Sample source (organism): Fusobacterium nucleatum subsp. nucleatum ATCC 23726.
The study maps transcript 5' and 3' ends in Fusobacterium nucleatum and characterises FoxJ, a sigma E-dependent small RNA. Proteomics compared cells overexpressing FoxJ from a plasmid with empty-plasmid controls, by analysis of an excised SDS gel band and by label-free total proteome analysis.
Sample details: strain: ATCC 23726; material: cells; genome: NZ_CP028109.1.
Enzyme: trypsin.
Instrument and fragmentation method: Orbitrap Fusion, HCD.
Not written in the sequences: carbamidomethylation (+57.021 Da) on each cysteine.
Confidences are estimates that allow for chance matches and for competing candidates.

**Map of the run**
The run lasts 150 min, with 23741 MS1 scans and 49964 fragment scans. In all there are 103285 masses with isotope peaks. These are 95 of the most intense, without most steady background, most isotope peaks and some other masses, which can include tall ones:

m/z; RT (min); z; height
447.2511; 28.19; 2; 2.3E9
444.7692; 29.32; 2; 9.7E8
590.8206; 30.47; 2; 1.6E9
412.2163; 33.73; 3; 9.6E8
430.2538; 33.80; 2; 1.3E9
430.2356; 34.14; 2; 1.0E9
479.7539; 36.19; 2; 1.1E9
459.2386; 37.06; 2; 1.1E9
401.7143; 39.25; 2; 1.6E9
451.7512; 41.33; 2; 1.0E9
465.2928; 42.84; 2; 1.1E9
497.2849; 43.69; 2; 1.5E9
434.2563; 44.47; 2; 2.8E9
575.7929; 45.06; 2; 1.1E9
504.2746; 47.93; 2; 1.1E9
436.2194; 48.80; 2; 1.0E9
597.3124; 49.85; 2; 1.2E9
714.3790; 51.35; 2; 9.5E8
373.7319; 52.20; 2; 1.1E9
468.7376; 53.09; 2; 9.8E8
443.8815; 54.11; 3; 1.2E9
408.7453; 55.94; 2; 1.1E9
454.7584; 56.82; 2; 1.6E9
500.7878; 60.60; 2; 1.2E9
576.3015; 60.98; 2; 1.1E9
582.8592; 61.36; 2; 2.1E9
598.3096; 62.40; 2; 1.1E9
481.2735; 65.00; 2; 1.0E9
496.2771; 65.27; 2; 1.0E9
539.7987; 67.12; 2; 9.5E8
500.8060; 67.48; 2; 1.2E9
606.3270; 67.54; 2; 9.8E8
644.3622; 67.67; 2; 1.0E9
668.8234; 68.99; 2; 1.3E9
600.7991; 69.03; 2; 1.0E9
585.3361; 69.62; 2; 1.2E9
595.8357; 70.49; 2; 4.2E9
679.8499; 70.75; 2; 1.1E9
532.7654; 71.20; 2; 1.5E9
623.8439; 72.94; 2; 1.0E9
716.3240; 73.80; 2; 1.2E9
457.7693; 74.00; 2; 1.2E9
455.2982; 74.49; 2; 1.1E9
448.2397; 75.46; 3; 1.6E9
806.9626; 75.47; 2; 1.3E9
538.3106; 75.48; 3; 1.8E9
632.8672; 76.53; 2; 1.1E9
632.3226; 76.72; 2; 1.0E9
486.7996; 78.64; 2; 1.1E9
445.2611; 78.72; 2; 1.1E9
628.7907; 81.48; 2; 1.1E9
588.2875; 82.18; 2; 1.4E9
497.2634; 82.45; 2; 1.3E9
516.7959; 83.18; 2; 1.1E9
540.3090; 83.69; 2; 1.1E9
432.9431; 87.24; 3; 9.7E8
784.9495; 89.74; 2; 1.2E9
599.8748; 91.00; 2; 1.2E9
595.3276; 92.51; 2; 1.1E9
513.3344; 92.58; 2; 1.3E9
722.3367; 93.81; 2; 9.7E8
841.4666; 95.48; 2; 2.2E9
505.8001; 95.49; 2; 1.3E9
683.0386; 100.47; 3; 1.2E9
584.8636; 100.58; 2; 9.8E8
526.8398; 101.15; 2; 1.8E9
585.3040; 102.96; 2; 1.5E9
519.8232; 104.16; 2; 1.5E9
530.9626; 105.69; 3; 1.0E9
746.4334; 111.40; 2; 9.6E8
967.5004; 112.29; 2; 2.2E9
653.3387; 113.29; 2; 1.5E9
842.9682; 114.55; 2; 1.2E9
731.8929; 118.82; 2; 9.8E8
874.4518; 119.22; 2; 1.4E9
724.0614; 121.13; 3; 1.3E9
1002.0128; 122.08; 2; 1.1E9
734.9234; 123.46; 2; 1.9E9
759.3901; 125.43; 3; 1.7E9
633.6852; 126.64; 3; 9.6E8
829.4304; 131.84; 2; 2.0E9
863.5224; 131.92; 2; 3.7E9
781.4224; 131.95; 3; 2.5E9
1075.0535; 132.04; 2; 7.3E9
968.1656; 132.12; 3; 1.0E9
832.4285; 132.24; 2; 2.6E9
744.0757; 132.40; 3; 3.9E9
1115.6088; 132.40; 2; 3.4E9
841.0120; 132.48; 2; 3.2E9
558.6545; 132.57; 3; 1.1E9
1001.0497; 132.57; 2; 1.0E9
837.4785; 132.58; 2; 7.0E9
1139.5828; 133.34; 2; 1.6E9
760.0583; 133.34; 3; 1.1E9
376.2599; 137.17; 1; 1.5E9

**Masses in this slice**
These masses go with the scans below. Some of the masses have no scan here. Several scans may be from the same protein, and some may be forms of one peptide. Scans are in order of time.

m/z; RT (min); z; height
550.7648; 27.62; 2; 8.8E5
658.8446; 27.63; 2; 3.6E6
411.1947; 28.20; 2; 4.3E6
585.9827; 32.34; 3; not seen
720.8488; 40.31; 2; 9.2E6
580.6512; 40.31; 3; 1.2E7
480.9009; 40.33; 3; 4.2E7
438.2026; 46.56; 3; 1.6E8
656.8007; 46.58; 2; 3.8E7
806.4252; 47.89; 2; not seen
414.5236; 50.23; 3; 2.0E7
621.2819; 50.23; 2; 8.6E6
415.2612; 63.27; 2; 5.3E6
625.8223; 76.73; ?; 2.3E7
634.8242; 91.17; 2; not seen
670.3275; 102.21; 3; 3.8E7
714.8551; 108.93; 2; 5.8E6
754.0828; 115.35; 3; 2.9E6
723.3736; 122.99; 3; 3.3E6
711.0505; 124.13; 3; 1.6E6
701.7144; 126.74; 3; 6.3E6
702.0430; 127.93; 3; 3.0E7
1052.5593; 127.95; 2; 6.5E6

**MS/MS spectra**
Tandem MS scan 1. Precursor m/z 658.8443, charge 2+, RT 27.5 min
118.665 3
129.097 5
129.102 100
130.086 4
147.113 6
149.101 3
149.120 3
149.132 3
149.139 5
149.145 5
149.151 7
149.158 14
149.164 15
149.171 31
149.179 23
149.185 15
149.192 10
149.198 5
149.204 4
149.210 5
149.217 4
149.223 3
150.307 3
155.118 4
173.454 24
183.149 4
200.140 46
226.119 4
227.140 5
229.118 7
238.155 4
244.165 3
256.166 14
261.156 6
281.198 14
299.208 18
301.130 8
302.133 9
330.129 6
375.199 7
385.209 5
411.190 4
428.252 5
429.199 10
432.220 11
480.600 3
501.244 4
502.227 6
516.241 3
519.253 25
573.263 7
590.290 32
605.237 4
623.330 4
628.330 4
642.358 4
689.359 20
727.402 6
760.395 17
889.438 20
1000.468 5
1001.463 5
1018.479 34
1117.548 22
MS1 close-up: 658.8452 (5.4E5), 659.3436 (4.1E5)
Candidate: AKVEEAVASGNNK (0.99)
Protein: Small ribosomal subunit protein uS19 (rpsS, Q8RIF9)
Assigned peaks:
- 129.102: y1-H2O
- 130.086: y1-NH3
- 147.113: y1
- 200.140: b2
- 229.118: internal VE
- 261.156: y2
- 281.198: b3-H2O
- 299.208: b3
- 330.129: internal EEA
- 375.199: y3
- 428.252: b4
- 429.199: internal VEEA
- 432.220: y4
- 501.244: y5-H2O
- 502.227: y5-NH3
- 519.253: y5
- 573.263: y6-NH3
- 590.290: y6
- 623.330: y12 2+
- 628.330: b6
- 689.359: y7
- 727.402: b7
- 760.395: y8
- 889.438: y9
- 1000.468: y10-H2O
- 1001.463: y10-NH3
- 1018.479: y10
- 1117.548: y11

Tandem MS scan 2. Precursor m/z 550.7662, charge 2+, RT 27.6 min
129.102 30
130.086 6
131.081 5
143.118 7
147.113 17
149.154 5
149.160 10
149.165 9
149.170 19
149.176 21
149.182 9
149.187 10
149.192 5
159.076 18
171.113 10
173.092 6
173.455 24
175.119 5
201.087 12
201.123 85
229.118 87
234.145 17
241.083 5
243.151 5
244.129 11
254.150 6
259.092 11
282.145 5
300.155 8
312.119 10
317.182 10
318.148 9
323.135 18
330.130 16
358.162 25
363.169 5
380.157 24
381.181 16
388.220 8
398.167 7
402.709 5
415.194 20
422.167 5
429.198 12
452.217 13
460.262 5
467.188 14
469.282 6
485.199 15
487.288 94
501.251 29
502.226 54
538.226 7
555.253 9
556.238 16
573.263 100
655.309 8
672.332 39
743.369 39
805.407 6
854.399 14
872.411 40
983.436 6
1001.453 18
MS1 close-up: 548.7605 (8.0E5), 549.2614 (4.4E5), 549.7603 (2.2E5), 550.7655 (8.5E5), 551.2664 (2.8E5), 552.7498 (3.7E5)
Candidate: VEEAVASGNN(-nh3)K (0.40) / VEEAVASGN(-nh3)NK (0.30) / none of these (0.30)
Protein: Small ribosomal subunit protein uS19 (rpsS, Q8RIF9), if the peptide is right
Assigned peaks for the leading candidate:
- 129.102: y1-H2O
- 130.086: y1-NH3
- 131.081: internal AS-CO
- 143.118: internal AV-CO
- 147.113: y1
- 159.076: internal AS
- 171.113: internal AV
- 173.092: internal EA-CO
- 201.087: internal EA
- 201.123: a2
- 229.118: b2
- 241.083: internal EE-H2O
- 244.129: y2
- 259.092: internal EE
- 282.145: internal EAV-H2O
- 300.155: internal EAV
- 312.119: internal EEA-H2O
- 330.130: internal EEA
- 358.162: b3
- 398.167: y4-NH3
- 415.194: y4
- 429.198: b4
- 485.199: y5-NH3
- 502.226: y5
- 555.253: y6-H2O
- 556.238: y6-NH3
- 573.263: y6
- 655.309: y7-NH3
- 672.332: y7
- 854.399: y9-H2O
- 872.411: y9
- 983.436: y10-H2O
- 1001.453: y10

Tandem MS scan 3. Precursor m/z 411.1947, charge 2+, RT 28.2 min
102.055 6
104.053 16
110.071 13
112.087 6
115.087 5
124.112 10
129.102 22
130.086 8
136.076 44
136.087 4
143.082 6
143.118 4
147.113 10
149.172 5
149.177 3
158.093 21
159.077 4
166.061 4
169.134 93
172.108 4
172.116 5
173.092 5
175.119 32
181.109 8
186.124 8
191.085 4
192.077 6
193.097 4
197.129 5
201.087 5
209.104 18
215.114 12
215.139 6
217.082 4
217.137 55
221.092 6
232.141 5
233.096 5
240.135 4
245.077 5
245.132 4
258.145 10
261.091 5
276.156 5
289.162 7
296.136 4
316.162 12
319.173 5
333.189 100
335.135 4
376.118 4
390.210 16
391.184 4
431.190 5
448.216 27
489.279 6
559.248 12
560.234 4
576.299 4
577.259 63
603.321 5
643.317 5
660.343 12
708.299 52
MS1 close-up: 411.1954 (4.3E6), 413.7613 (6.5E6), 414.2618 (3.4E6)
Candidate: IMEDTGR (0.99)
Protein: DUF2179 domain-containing protein (HMPREF0397_1380, D5RDU5)
Assigned peaks:
- 102.055: immonium E
- 104.053: immonium M
- 112.087: immonium R-NH3
- 158.093: y1-NH3
- 159.077: internal TG
- 175.119: y1
- 215.114: y2-NH3
- 217.082: internal DT
- 217.137: a2
- 232.141: y2
- 233.096: internal ME-CO
- 245.077: internal ED
- 245.132: b2
- 261.091: internal ME
- 316.162: y3-NH3
- 333.189: y3
- 376.118: internal MED
- 431.190: y4-NH3
- 448.216: y4
- 559.248: y5-H2O
- 560.234: y5-NH3
- 577.259: y5
- 708.299: y6

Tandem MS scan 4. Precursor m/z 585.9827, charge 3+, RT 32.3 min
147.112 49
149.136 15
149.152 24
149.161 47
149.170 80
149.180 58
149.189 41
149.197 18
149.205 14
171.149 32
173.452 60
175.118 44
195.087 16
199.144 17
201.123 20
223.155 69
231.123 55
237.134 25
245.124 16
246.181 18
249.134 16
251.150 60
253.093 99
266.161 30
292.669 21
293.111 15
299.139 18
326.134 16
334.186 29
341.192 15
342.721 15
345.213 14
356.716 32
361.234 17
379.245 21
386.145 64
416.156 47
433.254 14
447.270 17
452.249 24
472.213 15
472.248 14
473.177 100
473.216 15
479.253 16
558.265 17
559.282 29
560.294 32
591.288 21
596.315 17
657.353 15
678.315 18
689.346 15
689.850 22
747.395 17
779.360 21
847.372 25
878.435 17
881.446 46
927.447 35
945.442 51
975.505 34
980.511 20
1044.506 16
Candidate: KHIPVHVTEQM(ox)VGHK (0.99)
Protein: Small ribosomal subunit protein uS19 (rpsS, Q8RIF9)
Assigned peaks:
- 147.112: y1
- 249.134: b2-NH3
- 266.161: b2
- 341.192: y3
- 356.716: b6 2+
- 361.234: b3-H2O
- 379.245: b3
- 591.288: y10 2+
- 657.353: y12-CH4SO 2+
- 689.346: y12 2+
- 689.850: y12 2+ iso1
- 881.446: y8-CH4SO
- 945.442: y8
- 980.511: y9-CH4SO
- 1044.506: y9

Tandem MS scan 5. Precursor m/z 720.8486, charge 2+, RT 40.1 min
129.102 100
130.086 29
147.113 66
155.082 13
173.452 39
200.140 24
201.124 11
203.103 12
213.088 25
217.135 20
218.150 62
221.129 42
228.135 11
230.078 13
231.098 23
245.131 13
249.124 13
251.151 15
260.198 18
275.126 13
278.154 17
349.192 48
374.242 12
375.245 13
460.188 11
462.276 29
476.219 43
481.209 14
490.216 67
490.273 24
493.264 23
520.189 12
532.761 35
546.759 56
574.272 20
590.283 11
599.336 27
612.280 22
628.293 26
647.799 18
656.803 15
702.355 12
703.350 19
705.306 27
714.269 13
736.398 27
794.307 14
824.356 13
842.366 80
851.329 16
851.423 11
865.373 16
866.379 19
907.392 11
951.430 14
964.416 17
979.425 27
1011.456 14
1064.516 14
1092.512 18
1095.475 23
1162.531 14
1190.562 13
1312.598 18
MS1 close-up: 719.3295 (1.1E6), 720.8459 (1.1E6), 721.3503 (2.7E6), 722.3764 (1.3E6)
Candidate: KGPFCDHHLMAK (0.99)
Protein: Small ribosomal subunit protein uS19 (rpsS, Q8RIF9)
Assigned peaks:
- 129.102: y1-H2O
- 130.086: y1-NH3
- 147.113: y1
- 155.082: internal GP
- 200.140: y2-H2O
- 201.124: y2-NH3
- 217.135: internal PF-CO
- 218.150: y2
- 245.131: internal PF
- 251.151: internal HL
- 275.126: internal HH
- 349.192: y3
- 462.276: y4
- 481.209: b8-H2O 2+
- 490.216: b8 2+
- 520.189: internal PFCD
- 546.759: b9 2+
- 590.283: b5
- 599.336: y5
- 612.280: b10 2+
- 628.293: y10 2+
- 647.799: b11 2+
- 656.803: y11 2+
- 705.306: b6
- 736.398: y6
- 794.307: internal PFCDHH
- 824.356: b7-H2O
- 842.366: b7
- 851.423: y7
- 951.430: a8
- 979.425: b8
- 1011.456: y8
- 1064.516: a9
- 1092.512: b9
- 1312.598: y11

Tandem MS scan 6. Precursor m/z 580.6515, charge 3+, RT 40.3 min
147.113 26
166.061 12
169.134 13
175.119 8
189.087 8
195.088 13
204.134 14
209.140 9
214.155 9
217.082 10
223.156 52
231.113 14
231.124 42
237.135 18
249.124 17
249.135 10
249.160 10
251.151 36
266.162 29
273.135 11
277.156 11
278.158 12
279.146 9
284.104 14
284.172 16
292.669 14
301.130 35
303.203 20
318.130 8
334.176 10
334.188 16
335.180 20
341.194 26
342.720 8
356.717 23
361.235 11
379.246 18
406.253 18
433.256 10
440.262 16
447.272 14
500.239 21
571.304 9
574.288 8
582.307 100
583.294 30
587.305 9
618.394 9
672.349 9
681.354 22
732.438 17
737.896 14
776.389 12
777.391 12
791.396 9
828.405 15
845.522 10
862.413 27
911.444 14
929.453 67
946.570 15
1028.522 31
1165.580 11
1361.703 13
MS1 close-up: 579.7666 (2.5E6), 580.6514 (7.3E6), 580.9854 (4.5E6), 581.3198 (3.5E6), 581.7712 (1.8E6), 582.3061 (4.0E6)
Relative to scan 4, the neutral mass is about 15.99 Da lighter. Shared peaks include that scan's b2, b3, b6 2+, y1 and y3. Shifted by that mass, divided by the ion's charge: that scan's y8 to 929.453, y9 to 1028.522, y10 2+ to 583.294, y12 2+ to 681.354.
Candidate: KHIPVHVTEQMVGHK (0.99)
Protein: Small ribosomal subunit protein uS19 (rpsS, Q8RIF9)
Assigned peaks:
- 147.113: y1
- 249.135: b2-NH3
- 266.162: b2
- 284.172: y2
- 334.188: internal PVH
- 341.194: y3
- 356.717: b6 2+
- 361.235: b3-H2O
- 379.246: b3
- 406.253: b7 2+
- 433.256: internal PVHV
- 440.262: y4
- 447.272: internal HIPV
- 571.304: y5
- 574.288: y10-H2O 2+
- 583.294: y10 2+
- 672.349: y12-H2O 2+
- 681.354: y12 2+
- 737.896: y13 2+
- 828.405: y7
- 911.444: y8-H2O
- 929.453: y8
- 1028.522: y9
- 1165.580: y10
- 1361.703: y12

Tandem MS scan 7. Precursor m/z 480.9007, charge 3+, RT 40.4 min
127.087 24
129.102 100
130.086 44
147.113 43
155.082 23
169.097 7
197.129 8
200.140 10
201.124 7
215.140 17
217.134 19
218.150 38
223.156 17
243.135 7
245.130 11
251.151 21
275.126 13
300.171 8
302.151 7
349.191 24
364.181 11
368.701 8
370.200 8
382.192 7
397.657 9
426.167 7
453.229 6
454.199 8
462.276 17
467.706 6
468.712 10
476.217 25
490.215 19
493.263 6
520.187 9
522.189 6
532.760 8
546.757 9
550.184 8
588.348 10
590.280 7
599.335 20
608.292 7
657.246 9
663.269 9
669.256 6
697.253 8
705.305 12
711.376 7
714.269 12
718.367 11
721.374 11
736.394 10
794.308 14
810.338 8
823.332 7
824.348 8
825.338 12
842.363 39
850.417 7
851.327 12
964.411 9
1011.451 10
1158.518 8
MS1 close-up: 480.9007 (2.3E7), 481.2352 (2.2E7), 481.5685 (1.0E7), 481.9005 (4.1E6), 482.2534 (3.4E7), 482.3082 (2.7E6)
The same neutral mass as scan 5, in a different charge state and at about the same time. Recurring here: that scan's b9 2+, y1, y2, y3, y4, y5, y6 and y8.
Candidate: KGPFCDHHLMAK (0.99)
Protein: Small ribosomal subunit protein uS19 (rpsS, Q8RIF9)
Assigned peaks:
- 129.102: y1-H2O
- 130.086: y1-NH3
- 147.113: y1
- 169.097: b2-NH3
- 200.140: y2-H2O
- 201.124: y2-NH3
- 218.150: y2
- 300.171: y5 2+
- 302.151: internal GPF
- 349.191: y3
- 368.701: y6 2+
- 382.192: internal HLM
- 453.229: internal HLMA
- 462.276: y4
- 490.215: b8 2+
- 520.187: internal PFCD
- 546.757: b9 2+
- 550.184: internal CDHH
- 590.280: b5
- 599.335: y5
- 657.246: internal PFCDH
- 705.305: b6
- 736.394: y6
- 794.308: internal PFCDHH
- 824.348: b7-H2O
- 825.338: b7-NH3
- 842.363: b7
- 1011.451: y8
- 1158.518: y9

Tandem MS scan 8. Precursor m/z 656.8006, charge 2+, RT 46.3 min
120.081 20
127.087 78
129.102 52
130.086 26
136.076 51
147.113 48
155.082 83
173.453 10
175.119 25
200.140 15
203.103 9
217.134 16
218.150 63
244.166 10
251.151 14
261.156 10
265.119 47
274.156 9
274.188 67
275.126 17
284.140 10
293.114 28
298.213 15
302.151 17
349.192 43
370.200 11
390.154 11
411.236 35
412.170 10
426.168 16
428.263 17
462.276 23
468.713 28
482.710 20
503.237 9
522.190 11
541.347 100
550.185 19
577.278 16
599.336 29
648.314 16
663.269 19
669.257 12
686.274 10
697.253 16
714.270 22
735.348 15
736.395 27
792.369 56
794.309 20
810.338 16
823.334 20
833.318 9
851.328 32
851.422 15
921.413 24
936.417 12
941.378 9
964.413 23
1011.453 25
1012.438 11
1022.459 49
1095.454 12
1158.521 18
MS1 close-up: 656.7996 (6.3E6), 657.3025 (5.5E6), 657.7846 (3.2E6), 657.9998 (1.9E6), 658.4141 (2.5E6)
Compared with scan 7, the neutral mass is about 128.09 Da lighter. Recurring here: scan 7's y1, y2, y3, y4, y5, y6, y8 and y9. Shifted by that mass, divided by the ion's charge: that scan's b7 to 714.270 (b6 here), b8 2+ to 426.168 (b7 2+ here), b9 2+ to 482.710 (b8 2+ here).
Candidate: GPFCDHHLMAK (0.99)
Protein: Small ribosomal subunit protein uS19 (rpsS, Q8RIF9)
Assigned peaks:
- 120.081: immonium F
- 127.087: a2
- 129.102: y1-H2O
- 130.086: y1-NH3
- 147.113: y1
- 155.082: b2
- 200.140: y2-H2O
- 218.150: y2
- 251.151: internal HL
- 274.156: a3
- 275.126: internal HH
- 284.140: b3-H2O
- 302.151: b3
- 349.192: y3
- 390.154: internal DHH
- 426.168: b7 2+
- 462.276: y4
- 482.710: b8 2+
- 503.237: internal DHHL
- 550.185: internal CDHH
- 599.336: y5
- 686.274: a6
- 714.270: b6
- 736.395: y6
- 794.309: internal PFCDHH
- 823.334: a7
- 833.318: b7-H2O
- 851.328: b7
- 851.422: y7
- 936.417: a8
- 964.413: b8
- 1011.453: y8
- 1095.454: b9
- 1158.521: y9
Further peaks fit a co-eluting peptide: YETEGSAGMDVR (2+, m/z 657.79): y1 175.119, y2 274.188, b2 293.114, y5 577.278, y6 648.314, y7 735.348, y8 792.369, y9 921.413, y10 1022.459

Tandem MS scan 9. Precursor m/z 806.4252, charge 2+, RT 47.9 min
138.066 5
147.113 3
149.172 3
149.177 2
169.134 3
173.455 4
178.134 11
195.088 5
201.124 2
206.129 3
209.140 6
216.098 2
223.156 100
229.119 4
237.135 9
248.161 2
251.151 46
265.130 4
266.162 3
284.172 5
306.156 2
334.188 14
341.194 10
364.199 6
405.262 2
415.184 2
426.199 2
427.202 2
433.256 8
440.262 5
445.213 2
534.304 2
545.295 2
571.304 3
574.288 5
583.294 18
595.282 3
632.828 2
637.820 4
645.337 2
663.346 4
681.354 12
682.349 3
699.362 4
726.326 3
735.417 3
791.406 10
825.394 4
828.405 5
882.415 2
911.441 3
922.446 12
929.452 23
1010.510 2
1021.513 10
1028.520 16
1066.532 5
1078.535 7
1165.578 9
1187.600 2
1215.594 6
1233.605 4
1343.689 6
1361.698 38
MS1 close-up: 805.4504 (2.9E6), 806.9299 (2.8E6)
Relative to scan 6, this peptide measures about 128.10 Da lighter. Recurring here: that scan's y5, y7, y8, y9, y10, y10 2+, y12 and y12 2+. Moved by the same mass: that scan's b3 to 251.151 (b2 here).
Candidate: HIPVHVTEQMVGHK (0.99)
Protein: Small ribosomal subunit protein uS19 (rpsS, Q8RIF9)
Assigned peaks:
- 147.113: y1
- 195.088: internal GH
- 201.124: internal VT
- 209.140: internal VH-CO
- 223.156: a2
- 237.135: internal VH
- 251.151: b2
- 266.162: y2-H2O
- 284.172: y2
- 334.188: internal PVH
- 341.194: y3
- 433.256: internal PVHV
- 440.262: y4
- 534.304: internal PVHVT
- 571.304: y5
- 574.288: y10-H2O 2+
- 583.294: y10 2+
- 632.828: y11 2+
- 663.346: internal PVHVTE
- 681.354: y12 2+
- 699.362: y6
- 828.405: y7
- 911.441: y8-H2O
- 929.452: y8
- 1010.510: y9-H2O
- 1028.520: y9
- 1165.578: y10
- 1343.689: y12-H2O
- 1361.698: y12

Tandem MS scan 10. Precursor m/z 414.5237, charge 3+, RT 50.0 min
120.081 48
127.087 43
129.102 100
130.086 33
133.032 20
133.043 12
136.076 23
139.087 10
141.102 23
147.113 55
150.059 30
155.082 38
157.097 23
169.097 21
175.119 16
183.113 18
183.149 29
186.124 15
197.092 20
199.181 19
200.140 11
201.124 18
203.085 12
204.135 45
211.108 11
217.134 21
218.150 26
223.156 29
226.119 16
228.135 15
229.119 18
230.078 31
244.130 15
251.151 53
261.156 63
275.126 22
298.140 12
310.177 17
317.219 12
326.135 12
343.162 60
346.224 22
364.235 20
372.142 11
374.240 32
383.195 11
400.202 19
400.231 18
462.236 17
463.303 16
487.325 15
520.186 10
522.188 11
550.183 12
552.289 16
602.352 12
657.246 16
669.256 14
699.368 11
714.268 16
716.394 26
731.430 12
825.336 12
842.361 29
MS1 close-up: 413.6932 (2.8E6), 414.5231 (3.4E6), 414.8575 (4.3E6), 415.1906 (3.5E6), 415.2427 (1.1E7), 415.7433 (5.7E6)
Candidate: KGPFCDHHLM (0.25) / NLDSYCLDNK (0.05) / none of these (0.70)
Protein: Small ribosomal subunit protein uS19 (rpsS, Q8RIF9), if the peptide is right
Assigned peaks for the leading candidate:
- 120.081: immonium F
- 133.043: immonium C(cam)
- 150.059: y1
- 169.097: b2-NH3
- 186.124: b2
- 400.202: y3
- 825.336: b7-NH3
- 842.361: b7

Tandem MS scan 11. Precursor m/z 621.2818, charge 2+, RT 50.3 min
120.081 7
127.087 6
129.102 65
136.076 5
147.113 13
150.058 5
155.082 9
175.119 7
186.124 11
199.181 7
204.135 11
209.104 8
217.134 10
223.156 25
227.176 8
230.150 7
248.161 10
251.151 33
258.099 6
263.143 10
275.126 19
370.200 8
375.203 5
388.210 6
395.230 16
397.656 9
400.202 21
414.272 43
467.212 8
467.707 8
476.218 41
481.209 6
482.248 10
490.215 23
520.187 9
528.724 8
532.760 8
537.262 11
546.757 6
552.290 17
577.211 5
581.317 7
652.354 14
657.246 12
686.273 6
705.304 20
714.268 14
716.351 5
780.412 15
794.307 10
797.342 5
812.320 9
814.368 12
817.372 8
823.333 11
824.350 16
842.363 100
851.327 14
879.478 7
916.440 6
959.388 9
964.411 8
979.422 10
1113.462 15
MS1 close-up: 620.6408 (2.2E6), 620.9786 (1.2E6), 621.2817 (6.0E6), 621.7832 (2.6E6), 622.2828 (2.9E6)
Against scan 7, the neutral mass is about 199.13 Da lighter. Recurring here: that scan's b6, b7, b8 2+ and b9 2+. Moved by the same mass: that scan's y3 to 150.058 (y1 here), y4 to 263.143 (y2 here), y5 to 400.202 (y3 here), y6 to 537.262 (y4 here), y8 to 812.320 (y6 here).
Candidate: KGPFCDHHLM (0.99)
Protein: Small ribosomal subunit protein uS19 (rpsS, Q8RIF9)
Assigned peaks:
- 120.081: immonium F
- 150.058: y1
- 186.124: b2
- 263.143: y2
- 388.210: internal HHL
- 397.656: y6-H2O 2+
- 400.202: y3
- 481.209: b8-H2O 2+
- 490.215: b8 2+
- 520.187: internal PFCD
- 528.724: y8 2+
- 537.262: y4
- 546.757: b9 2+
- 657.246: internal PFCDH
- 705.304: b6
- 794.307: y6-H2O
- 812.320: y6
- 814.368: a7
- 824.350: b7-H2O
- 842.363: b7
- 959.388: y7
- 979.422: b8
- 1113.462: y9

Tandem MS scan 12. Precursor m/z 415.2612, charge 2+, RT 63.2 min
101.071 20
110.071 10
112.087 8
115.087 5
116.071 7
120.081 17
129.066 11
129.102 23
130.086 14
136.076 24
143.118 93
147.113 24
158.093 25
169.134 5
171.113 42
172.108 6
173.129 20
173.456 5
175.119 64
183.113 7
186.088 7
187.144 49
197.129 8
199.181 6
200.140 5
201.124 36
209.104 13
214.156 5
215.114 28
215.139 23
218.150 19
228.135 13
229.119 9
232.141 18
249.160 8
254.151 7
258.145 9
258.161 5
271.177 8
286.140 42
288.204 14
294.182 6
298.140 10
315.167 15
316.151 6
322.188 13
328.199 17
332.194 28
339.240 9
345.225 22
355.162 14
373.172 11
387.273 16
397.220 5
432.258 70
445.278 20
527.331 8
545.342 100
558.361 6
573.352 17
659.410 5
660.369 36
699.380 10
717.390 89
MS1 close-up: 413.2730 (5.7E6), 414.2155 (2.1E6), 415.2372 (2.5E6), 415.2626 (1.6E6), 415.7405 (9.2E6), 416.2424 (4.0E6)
Candidate: GLTLINAK (0.50) / GITLINAK (0.50)
Protein: DUF2179 domain-containing protein (HMPREF0397_1380, D5RDU5)
Assigned peaks for the leading candidate:
- 129.102: y1-H2O
- 130.086: y1-NH3
- 143.118: a2
- 147.113: y1
- 171.113: b2
- 200.140: y2-H2O
- 201.124: y2-NH3
- 218.150: y2
- 254.151: b3-H2O
- 315.167: y3-NH3
- 332.194: y3
- 445.278: y4
- 558.361: y5
- 659.410: y6
Further peaks fit a co-eluting peptide: LGDLSLGR (2+, m/z 415.74): y1 175.119, y2 232.141, b3 286.140, y3 345.225, y4 432.258, y5 545.342, y6 660.369, y7 717.390

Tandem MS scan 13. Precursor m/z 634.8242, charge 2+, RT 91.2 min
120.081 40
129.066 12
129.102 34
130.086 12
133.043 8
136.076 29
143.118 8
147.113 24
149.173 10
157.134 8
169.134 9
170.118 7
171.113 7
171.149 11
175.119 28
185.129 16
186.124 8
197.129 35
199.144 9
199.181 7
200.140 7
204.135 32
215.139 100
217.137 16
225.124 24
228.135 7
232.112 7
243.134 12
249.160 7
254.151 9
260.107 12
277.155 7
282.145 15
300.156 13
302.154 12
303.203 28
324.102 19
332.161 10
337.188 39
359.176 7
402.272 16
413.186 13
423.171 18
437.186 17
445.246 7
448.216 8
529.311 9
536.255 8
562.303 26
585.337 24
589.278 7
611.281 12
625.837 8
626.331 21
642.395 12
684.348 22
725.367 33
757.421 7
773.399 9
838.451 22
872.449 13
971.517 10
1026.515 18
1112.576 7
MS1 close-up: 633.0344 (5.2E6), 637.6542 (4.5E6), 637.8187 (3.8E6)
Candidate: EIGMLYCVVGK (0.99)
Protein: DUF2179 domain-containing protein (HMPREF0397_1380, D5RDU5)
Assigned peaks:
- 129.102: y1-H2O
- 130.086: y1-NH3
- 133.043: immonium C(cam)
- 136.076: immonium Y
- 147.113: y1
- 186.124: y2-H2O
- 204.135: y2
- 215.139: a2
- 225.124: b2-H2O
- 243.134: b2
- 282.145: b3-H2O
- 300.156: b3
- 302.154: internal IGM
- 303.203: y3
- 359.176: internal CVV
- 402.272: y4
- 413.186: b4-H2O
- 423.171: internal YCV
- 437.186: internal LYC
- 536.255: internal LYCV
- 562.303: y5
- 725.367: y6
- 838.451: y7
- 1026.515: y9

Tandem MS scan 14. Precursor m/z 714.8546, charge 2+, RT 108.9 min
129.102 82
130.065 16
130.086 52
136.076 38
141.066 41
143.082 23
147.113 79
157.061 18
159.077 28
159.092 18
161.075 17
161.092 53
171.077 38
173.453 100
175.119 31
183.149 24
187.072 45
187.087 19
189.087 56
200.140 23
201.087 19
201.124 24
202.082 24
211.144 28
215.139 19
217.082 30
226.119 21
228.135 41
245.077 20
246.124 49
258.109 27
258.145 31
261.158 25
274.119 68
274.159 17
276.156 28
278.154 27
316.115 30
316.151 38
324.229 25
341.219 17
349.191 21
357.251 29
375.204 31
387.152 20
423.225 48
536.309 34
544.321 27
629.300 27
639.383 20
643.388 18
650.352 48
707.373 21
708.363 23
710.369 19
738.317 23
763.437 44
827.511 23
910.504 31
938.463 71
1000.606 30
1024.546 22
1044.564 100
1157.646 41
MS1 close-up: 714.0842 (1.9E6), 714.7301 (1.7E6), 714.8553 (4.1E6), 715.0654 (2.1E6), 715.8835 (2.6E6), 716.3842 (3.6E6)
Candidate: TSSENFLNLFEK (0.99)
Protein: DNA alkylation repair protein (HMPREF0397_1365, D5RDT0)
Assigned peaks:
- 129.102: y1-H2O
- 130.086: y1-NH3
- 147.113: y1
- 161.092: a2
- 171.077: b2-H2O
- 189.087: b2
- 258.109: b3-H2O
- 258.145: y2-H2O
- 276.156: y2
- 341.219: internal LNL
- 375.204: internal NFL
- 387.152: b4-H2O
- 423.225: y3
- 536.309: y4
- 650.352: y5
- 763.437: y6
- 910.504: y7
- 1024.546: y8

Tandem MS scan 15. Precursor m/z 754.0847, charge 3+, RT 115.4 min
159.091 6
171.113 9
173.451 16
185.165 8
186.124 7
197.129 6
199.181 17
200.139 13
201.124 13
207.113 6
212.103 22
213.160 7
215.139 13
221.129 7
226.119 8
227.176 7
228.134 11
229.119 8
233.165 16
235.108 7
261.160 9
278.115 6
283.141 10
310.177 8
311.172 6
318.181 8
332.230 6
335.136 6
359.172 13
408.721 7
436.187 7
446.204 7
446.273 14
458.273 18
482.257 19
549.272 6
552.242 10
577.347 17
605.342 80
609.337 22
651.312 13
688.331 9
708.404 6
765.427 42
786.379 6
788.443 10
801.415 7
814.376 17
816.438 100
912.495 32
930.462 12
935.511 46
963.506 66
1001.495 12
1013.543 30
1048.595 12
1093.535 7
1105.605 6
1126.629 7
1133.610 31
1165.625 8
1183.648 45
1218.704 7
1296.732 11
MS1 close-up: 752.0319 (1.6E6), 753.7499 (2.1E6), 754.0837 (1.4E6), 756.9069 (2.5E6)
Candidate: RSTIFPNFIGLTFGVYNGKK isolated at M+1 (0.99)
Protein: Small ribosomal subunit protein uS19 (rpsS, Q8RIF9)
Assigned peaks:
- 171.113: internal IG
- 186.124: internal GK
- 197.129: internal TI-H2O
- 212.103: internal PN
- 215.139: internal TI
- 221.129: b4-NH3 2+
- 233.165: internal IF-CO
- 261.160: internal IF
- 278.115: internal YN
- 318.181: internal FIG
- 332.230: y3
- 335.136: internal YNG
- 359.172: internal FPN
- 408.721: b7 2+
- 446.273: y4
- 458.273: b4
- 482.257: b8 2+
- 577.347: a5
- 605.342: b5
- 609.337: y5
- 708.404: y6
- 765.427: y7
- 788.443: a7
- 816.438: b7
- 912.495: y8
- 935.511: a8
- 963.506: b8
- 1013.543: y9
- 1126.629: y10
- 1133.610: b10
- 1183.648: y11
- 1296.732: y12

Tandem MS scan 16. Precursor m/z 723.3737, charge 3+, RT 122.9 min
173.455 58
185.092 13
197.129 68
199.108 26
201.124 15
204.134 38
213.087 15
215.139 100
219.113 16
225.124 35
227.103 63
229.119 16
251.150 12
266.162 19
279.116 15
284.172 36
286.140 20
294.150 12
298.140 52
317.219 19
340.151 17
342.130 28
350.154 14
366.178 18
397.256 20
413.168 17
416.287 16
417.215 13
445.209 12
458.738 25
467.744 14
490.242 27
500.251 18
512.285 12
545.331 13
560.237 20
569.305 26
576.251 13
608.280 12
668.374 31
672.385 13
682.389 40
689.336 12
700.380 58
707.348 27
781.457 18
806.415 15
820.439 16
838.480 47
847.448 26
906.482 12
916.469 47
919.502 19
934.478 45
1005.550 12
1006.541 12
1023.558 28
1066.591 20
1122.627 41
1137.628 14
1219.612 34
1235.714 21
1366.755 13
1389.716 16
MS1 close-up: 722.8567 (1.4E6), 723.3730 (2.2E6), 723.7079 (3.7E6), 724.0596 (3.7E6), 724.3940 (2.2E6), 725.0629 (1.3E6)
Candidate: EIDPEAFMIVNQVHEVIGK (0.99)
Protein: DUF2179 domain-containing protein (HMPREF0397_1380, D5RDU5)
Assigned peaks:
- 204.134: y2
- 215.139: a2
- 225.124: b2-H2O
- 298.140: internal PEA
- 317.219: y3
- 340.151: b3-H2O
- 342.130: internal DPE
- 350.154: internal AFM
- 366.178: internal VHE
- 413.168: internal DPEA
- 416.287: y4
- 445.209: internal PEAF
- 512.285: y9 2+
- 545.331: y5
- 576.251: internal PEAFM
- 682.389: y6
- 689.336: internal PEAFMI
- 781.457: y7
- 1005.550: y9-H2O
- 1006.541: y9-NH3
- 1023.558: y9
- 1122.627: y10
- 1235.714: y11
- 1366.755: y12
Further peaks fit a co-eluting peptide: DRFAPIFSVADLGIVGDLHK (3+, m/z 724.06): y2 284.172, y3 397.256, b4 490.242, y5 569.305, y6 668.374, b6 700.380, y8 838.480, b7 847.448, b8 934.478, y10 1066.591, y11 1137.628, b11 1219.612, b13 1389.716

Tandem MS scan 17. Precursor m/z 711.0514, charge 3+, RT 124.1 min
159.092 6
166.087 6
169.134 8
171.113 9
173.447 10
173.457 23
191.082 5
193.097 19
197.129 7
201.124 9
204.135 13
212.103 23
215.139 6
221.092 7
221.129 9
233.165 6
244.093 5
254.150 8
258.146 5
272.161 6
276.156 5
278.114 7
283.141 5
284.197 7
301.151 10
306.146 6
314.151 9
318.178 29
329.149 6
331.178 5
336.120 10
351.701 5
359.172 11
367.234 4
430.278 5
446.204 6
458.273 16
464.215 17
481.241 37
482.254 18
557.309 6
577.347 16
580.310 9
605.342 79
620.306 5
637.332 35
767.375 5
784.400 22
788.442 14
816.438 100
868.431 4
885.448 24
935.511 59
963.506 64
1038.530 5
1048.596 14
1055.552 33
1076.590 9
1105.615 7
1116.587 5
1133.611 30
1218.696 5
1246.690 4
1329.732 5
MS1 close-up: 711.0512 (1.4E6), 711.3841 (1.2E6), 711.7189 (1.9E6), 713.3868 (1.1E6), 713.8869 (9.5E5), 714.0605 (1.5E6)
Candidate: RSTIFPNFIGLTFGVYNGK (0.99)
Protein: Small ribosomal subunit protein uS19 (rpsS, Q8RIF9)
Assigned peaks:
- 171.113: internal IG
- 197.129: internal TI-H2O
- 204.135: y2
- 212.103: internal PN
- 215.139: internal TI
- 221.129: b4-NH3 2+
- 254.150: internal GLT-H2O
- 272.161: internal GLT
- 278.114: internal YN
- 284.197: internal IGL
- 301.151: y3-NH3
- 306.146: internal TFG
- 318.178: y3
- 351.701: b6 2+
- 359.172: internal FPN
- 430.278: a4
- 458.273: b4
- 464.215: y4-NH3
- 481.241: y4
- 482.254: b8 2+
- 577.347: a5
- 580.310: y5
- 605.342: b5
- 620.306: y6-NH3
- 637.332: y6
- 767.375: y7-NH3
- 784.400: y7
- 788.442: a7
- 816.438: b7
- 885.448: y8
- 935.511: a8
- 963.506: b8
- 1038.530: y10-NH3
- 1048.596: a9
- 1055.552: y10
- 1076.590: b9
- 1105.615: a10
- 1116.587: b10-NH3
- 1133.611: b10
- 1218.696: a11
- 1246.690: b11
- 1329.732: b12-H2O

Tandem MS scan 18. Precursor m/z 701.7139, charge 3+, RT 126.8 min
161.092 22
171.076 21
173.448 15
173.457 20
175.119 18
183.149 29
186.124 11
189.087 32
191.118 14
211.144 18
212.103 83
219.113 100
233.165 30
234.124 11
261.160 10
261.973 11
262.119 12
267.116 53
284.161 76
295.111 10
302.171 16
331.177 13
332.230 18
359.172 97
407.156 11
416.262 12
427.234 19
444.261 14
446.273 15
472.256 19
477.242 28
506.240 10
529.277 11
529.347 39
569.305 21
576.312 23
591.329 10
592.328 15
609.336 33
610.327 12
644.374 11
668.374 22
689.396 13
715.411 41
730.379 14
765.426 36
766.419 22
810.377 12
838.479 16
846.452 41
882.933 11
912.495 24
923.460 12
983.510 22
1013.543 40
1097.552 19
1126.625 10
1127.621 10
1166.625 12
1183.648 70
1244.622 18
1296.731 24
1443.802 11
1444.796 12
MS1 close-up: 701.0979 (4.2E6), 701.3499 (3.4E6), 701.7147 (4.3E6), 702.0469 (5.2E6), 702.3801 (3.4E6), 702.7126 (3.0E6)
Candidate: STIFPNFIGLTFGVYNGKK (0.99)
Protein: Small ribosomal subunit protein uS19 (rpsS, Q8RIF9)
Assigned peaks:
- 161.092: a2
- 171.076: b2-H2O
- 189.087: b2
- 284.161: b3-H2O
- 302.171: b3
- 332.230: y3
- 359.172: internal FPN
- 446.273: y4
- 472.256: internal IFPN
- 506.240: internal FPNF
- 529.277: internal PNFIG
- 592.328: y11 2+
- 609.336: y5
- 765.426: y7
- 912.495: y8
- 1013.543: y9
- 1126.625: y10
- 1127.621: y10 iso1
- 1166.625: y11-NH3
- 1183.648: y11
- 1296.731: y12
- 1443.802: y13
- 1444.796: y13 iso1
Further peaks fit a co-eluting peptide: YMGYKPSPLSGFDLFNHMADIVAAR (4+, m/z 700.85): y1 175.119, b2 295.111, y4 416.262, y5 529.347, y6 644.374, y7 715.411, y8 846.452, y9 983.510, y10 1097.552, y11 1244.622

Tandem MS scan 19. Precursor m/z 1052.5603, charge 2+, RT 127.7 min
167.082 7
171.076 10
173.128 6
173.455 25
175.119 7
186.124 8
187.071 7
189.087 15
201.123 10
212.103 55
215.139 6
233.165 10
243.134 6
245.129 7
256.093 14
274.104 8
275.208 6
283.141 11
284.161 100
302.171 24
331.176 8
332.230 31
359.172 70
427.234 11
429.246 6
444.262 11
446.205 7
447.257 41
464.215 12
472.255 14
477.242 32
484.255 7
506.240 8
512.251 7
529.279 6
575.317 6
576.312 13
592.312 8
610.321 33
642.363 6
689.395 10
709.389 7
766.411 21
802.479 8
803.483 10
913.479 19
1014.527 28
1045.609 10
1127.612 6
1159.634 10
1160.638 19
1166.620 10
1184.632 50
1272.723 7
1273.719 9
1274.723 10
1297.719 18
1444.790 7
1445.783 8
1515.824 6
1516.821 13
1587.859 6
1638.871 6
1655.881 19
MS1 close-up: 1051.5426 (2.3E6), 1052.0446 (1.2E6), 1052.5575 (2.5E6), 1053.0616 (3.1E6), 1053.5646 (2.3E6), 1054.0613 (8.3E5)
Compared with scan 18, the neutral mass is about 0.99 Da heavier. Shared peaks include that scan's b2, b3 and y3. Moved by the same mass: that scan's y4 to 447.257, y5 to 610.321, y7 to 766.411, y8 to 913.479, y9 to 1014.527.
Candidate: STIFPNFIGLTFGVYN(deam)GKK (0.99)
Protein: Small ribosomal subunit protein uS19 (rpsS, Q8RIF9)
Assigned peaks:
- 171.076: b2-H2O
- 186.124: internal GK
- 189.087: b2
- 212.103: internal PN
- 215.139: internal TI
- 245.129: internal FP
- 275.208: y2
- 284.161: b3-H2O
- 302.171: b3
- 332.230: y3
- 359.172: internal FPN
- 429.246: y4-H2O
- 447.257: y4
- 464.215: internal YN(deam)GK
- 472.255: internal IFPN
- 506.240: internal FPNF
- 529.279: internal PNFIG
- 610.321: y5
- 642.363: internal PNFIGL
- 709.389: y6
- 766.411: y7
- 913.479: y8
- 1014.527: y9
- 1127.612: y10
- 1166.620: y11-H2O
- 1184.632: y11
- 1297.719: y12
- 1444.790: y13
- 1445.783: y13 iso1
- 1655.881: y15

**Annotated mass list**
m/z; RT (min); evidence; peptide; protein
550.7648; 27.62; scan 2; VEEAVASGNN(-nh3)K (only a guess); rpsS, if the peptide is right
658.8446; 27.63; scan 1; AKVEEAVASGNNK; rpsS
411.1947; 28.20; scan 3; IMEDTGR; DUF2179 domain-containing protein (D5RDU5)
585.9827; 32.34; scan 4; KHIPVHVTEQM(ox)VGHK; rpsS
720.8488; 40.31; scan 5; KGPFCDHHLMAK; rpsS
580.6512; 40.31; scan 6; KHIPVHVTEQMVGHK; rpsS
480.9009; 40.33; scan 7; KGPFCDHHLMAK; rpsS
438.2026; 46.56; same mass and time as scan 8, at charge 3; GPFCDHHLMAK; rpsS
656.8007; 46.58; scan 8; GPFCDHHLMAK; rpsS
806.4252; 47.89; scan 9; HIPVHVTEQMVGHK; rpsS
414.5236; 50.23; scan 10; KGPFCDHHLM (only a guess); rpsS, if the peptide is right
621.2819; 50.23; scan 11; KGPFCDHHLM; rpsS
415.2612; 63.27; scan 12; GLTLINAK (I or L uncertain); DUF2179 domain-containing protein (D5RDU5)
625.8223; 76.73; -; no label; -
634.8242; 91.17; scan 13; EIGMLYCVVGK; DUF2179 domain-containing protein (D5RDU5)
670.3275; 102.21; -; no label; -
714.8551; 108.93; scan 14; TSSENFLNLFEK; DNA alkylation repair protein (D5RDT0)
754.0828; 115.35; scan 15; RSTIFPNFIGLTFGVYNGKK isolated at M+1; rpsS
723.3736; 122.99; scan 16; EIDPEAFMIVNQVHEVIGK; DUF2179 domain-containing protein (D5RDU5)
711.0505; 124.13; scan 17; RSTIFPNFIGLTFGVYNGK; rpsS
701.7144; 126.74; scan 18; STIFPNFIGLTFGVYNGKK; rpsS
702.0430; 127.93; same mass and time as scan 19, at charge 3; STIFPNFIGLTFGVYN(deam)GKK; rpsS
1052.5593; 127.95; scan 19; STIFPNFIGLTFGVYN(deam)GKK; rpsS

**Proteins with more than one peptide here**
- Scans 1, 4, 5, 6, 7, 8, 9, 11, 15, 17, 18 and 19: 9 peptides of Small ribosomal subunit protein uS19 (rpsS, Q8RIF9). These scans cover residues 7-29 and 38-71 of its 91 residues. Scans 2 and 10 may belong here too.
- Scans 3, 12, 13 and 16: 4 peptides of DUF2179 domain-containing protein (HMPREF0397_1380, D5RDU5). These scans cover residues 214-228, 235-245 and 257-275 of its 280 residues.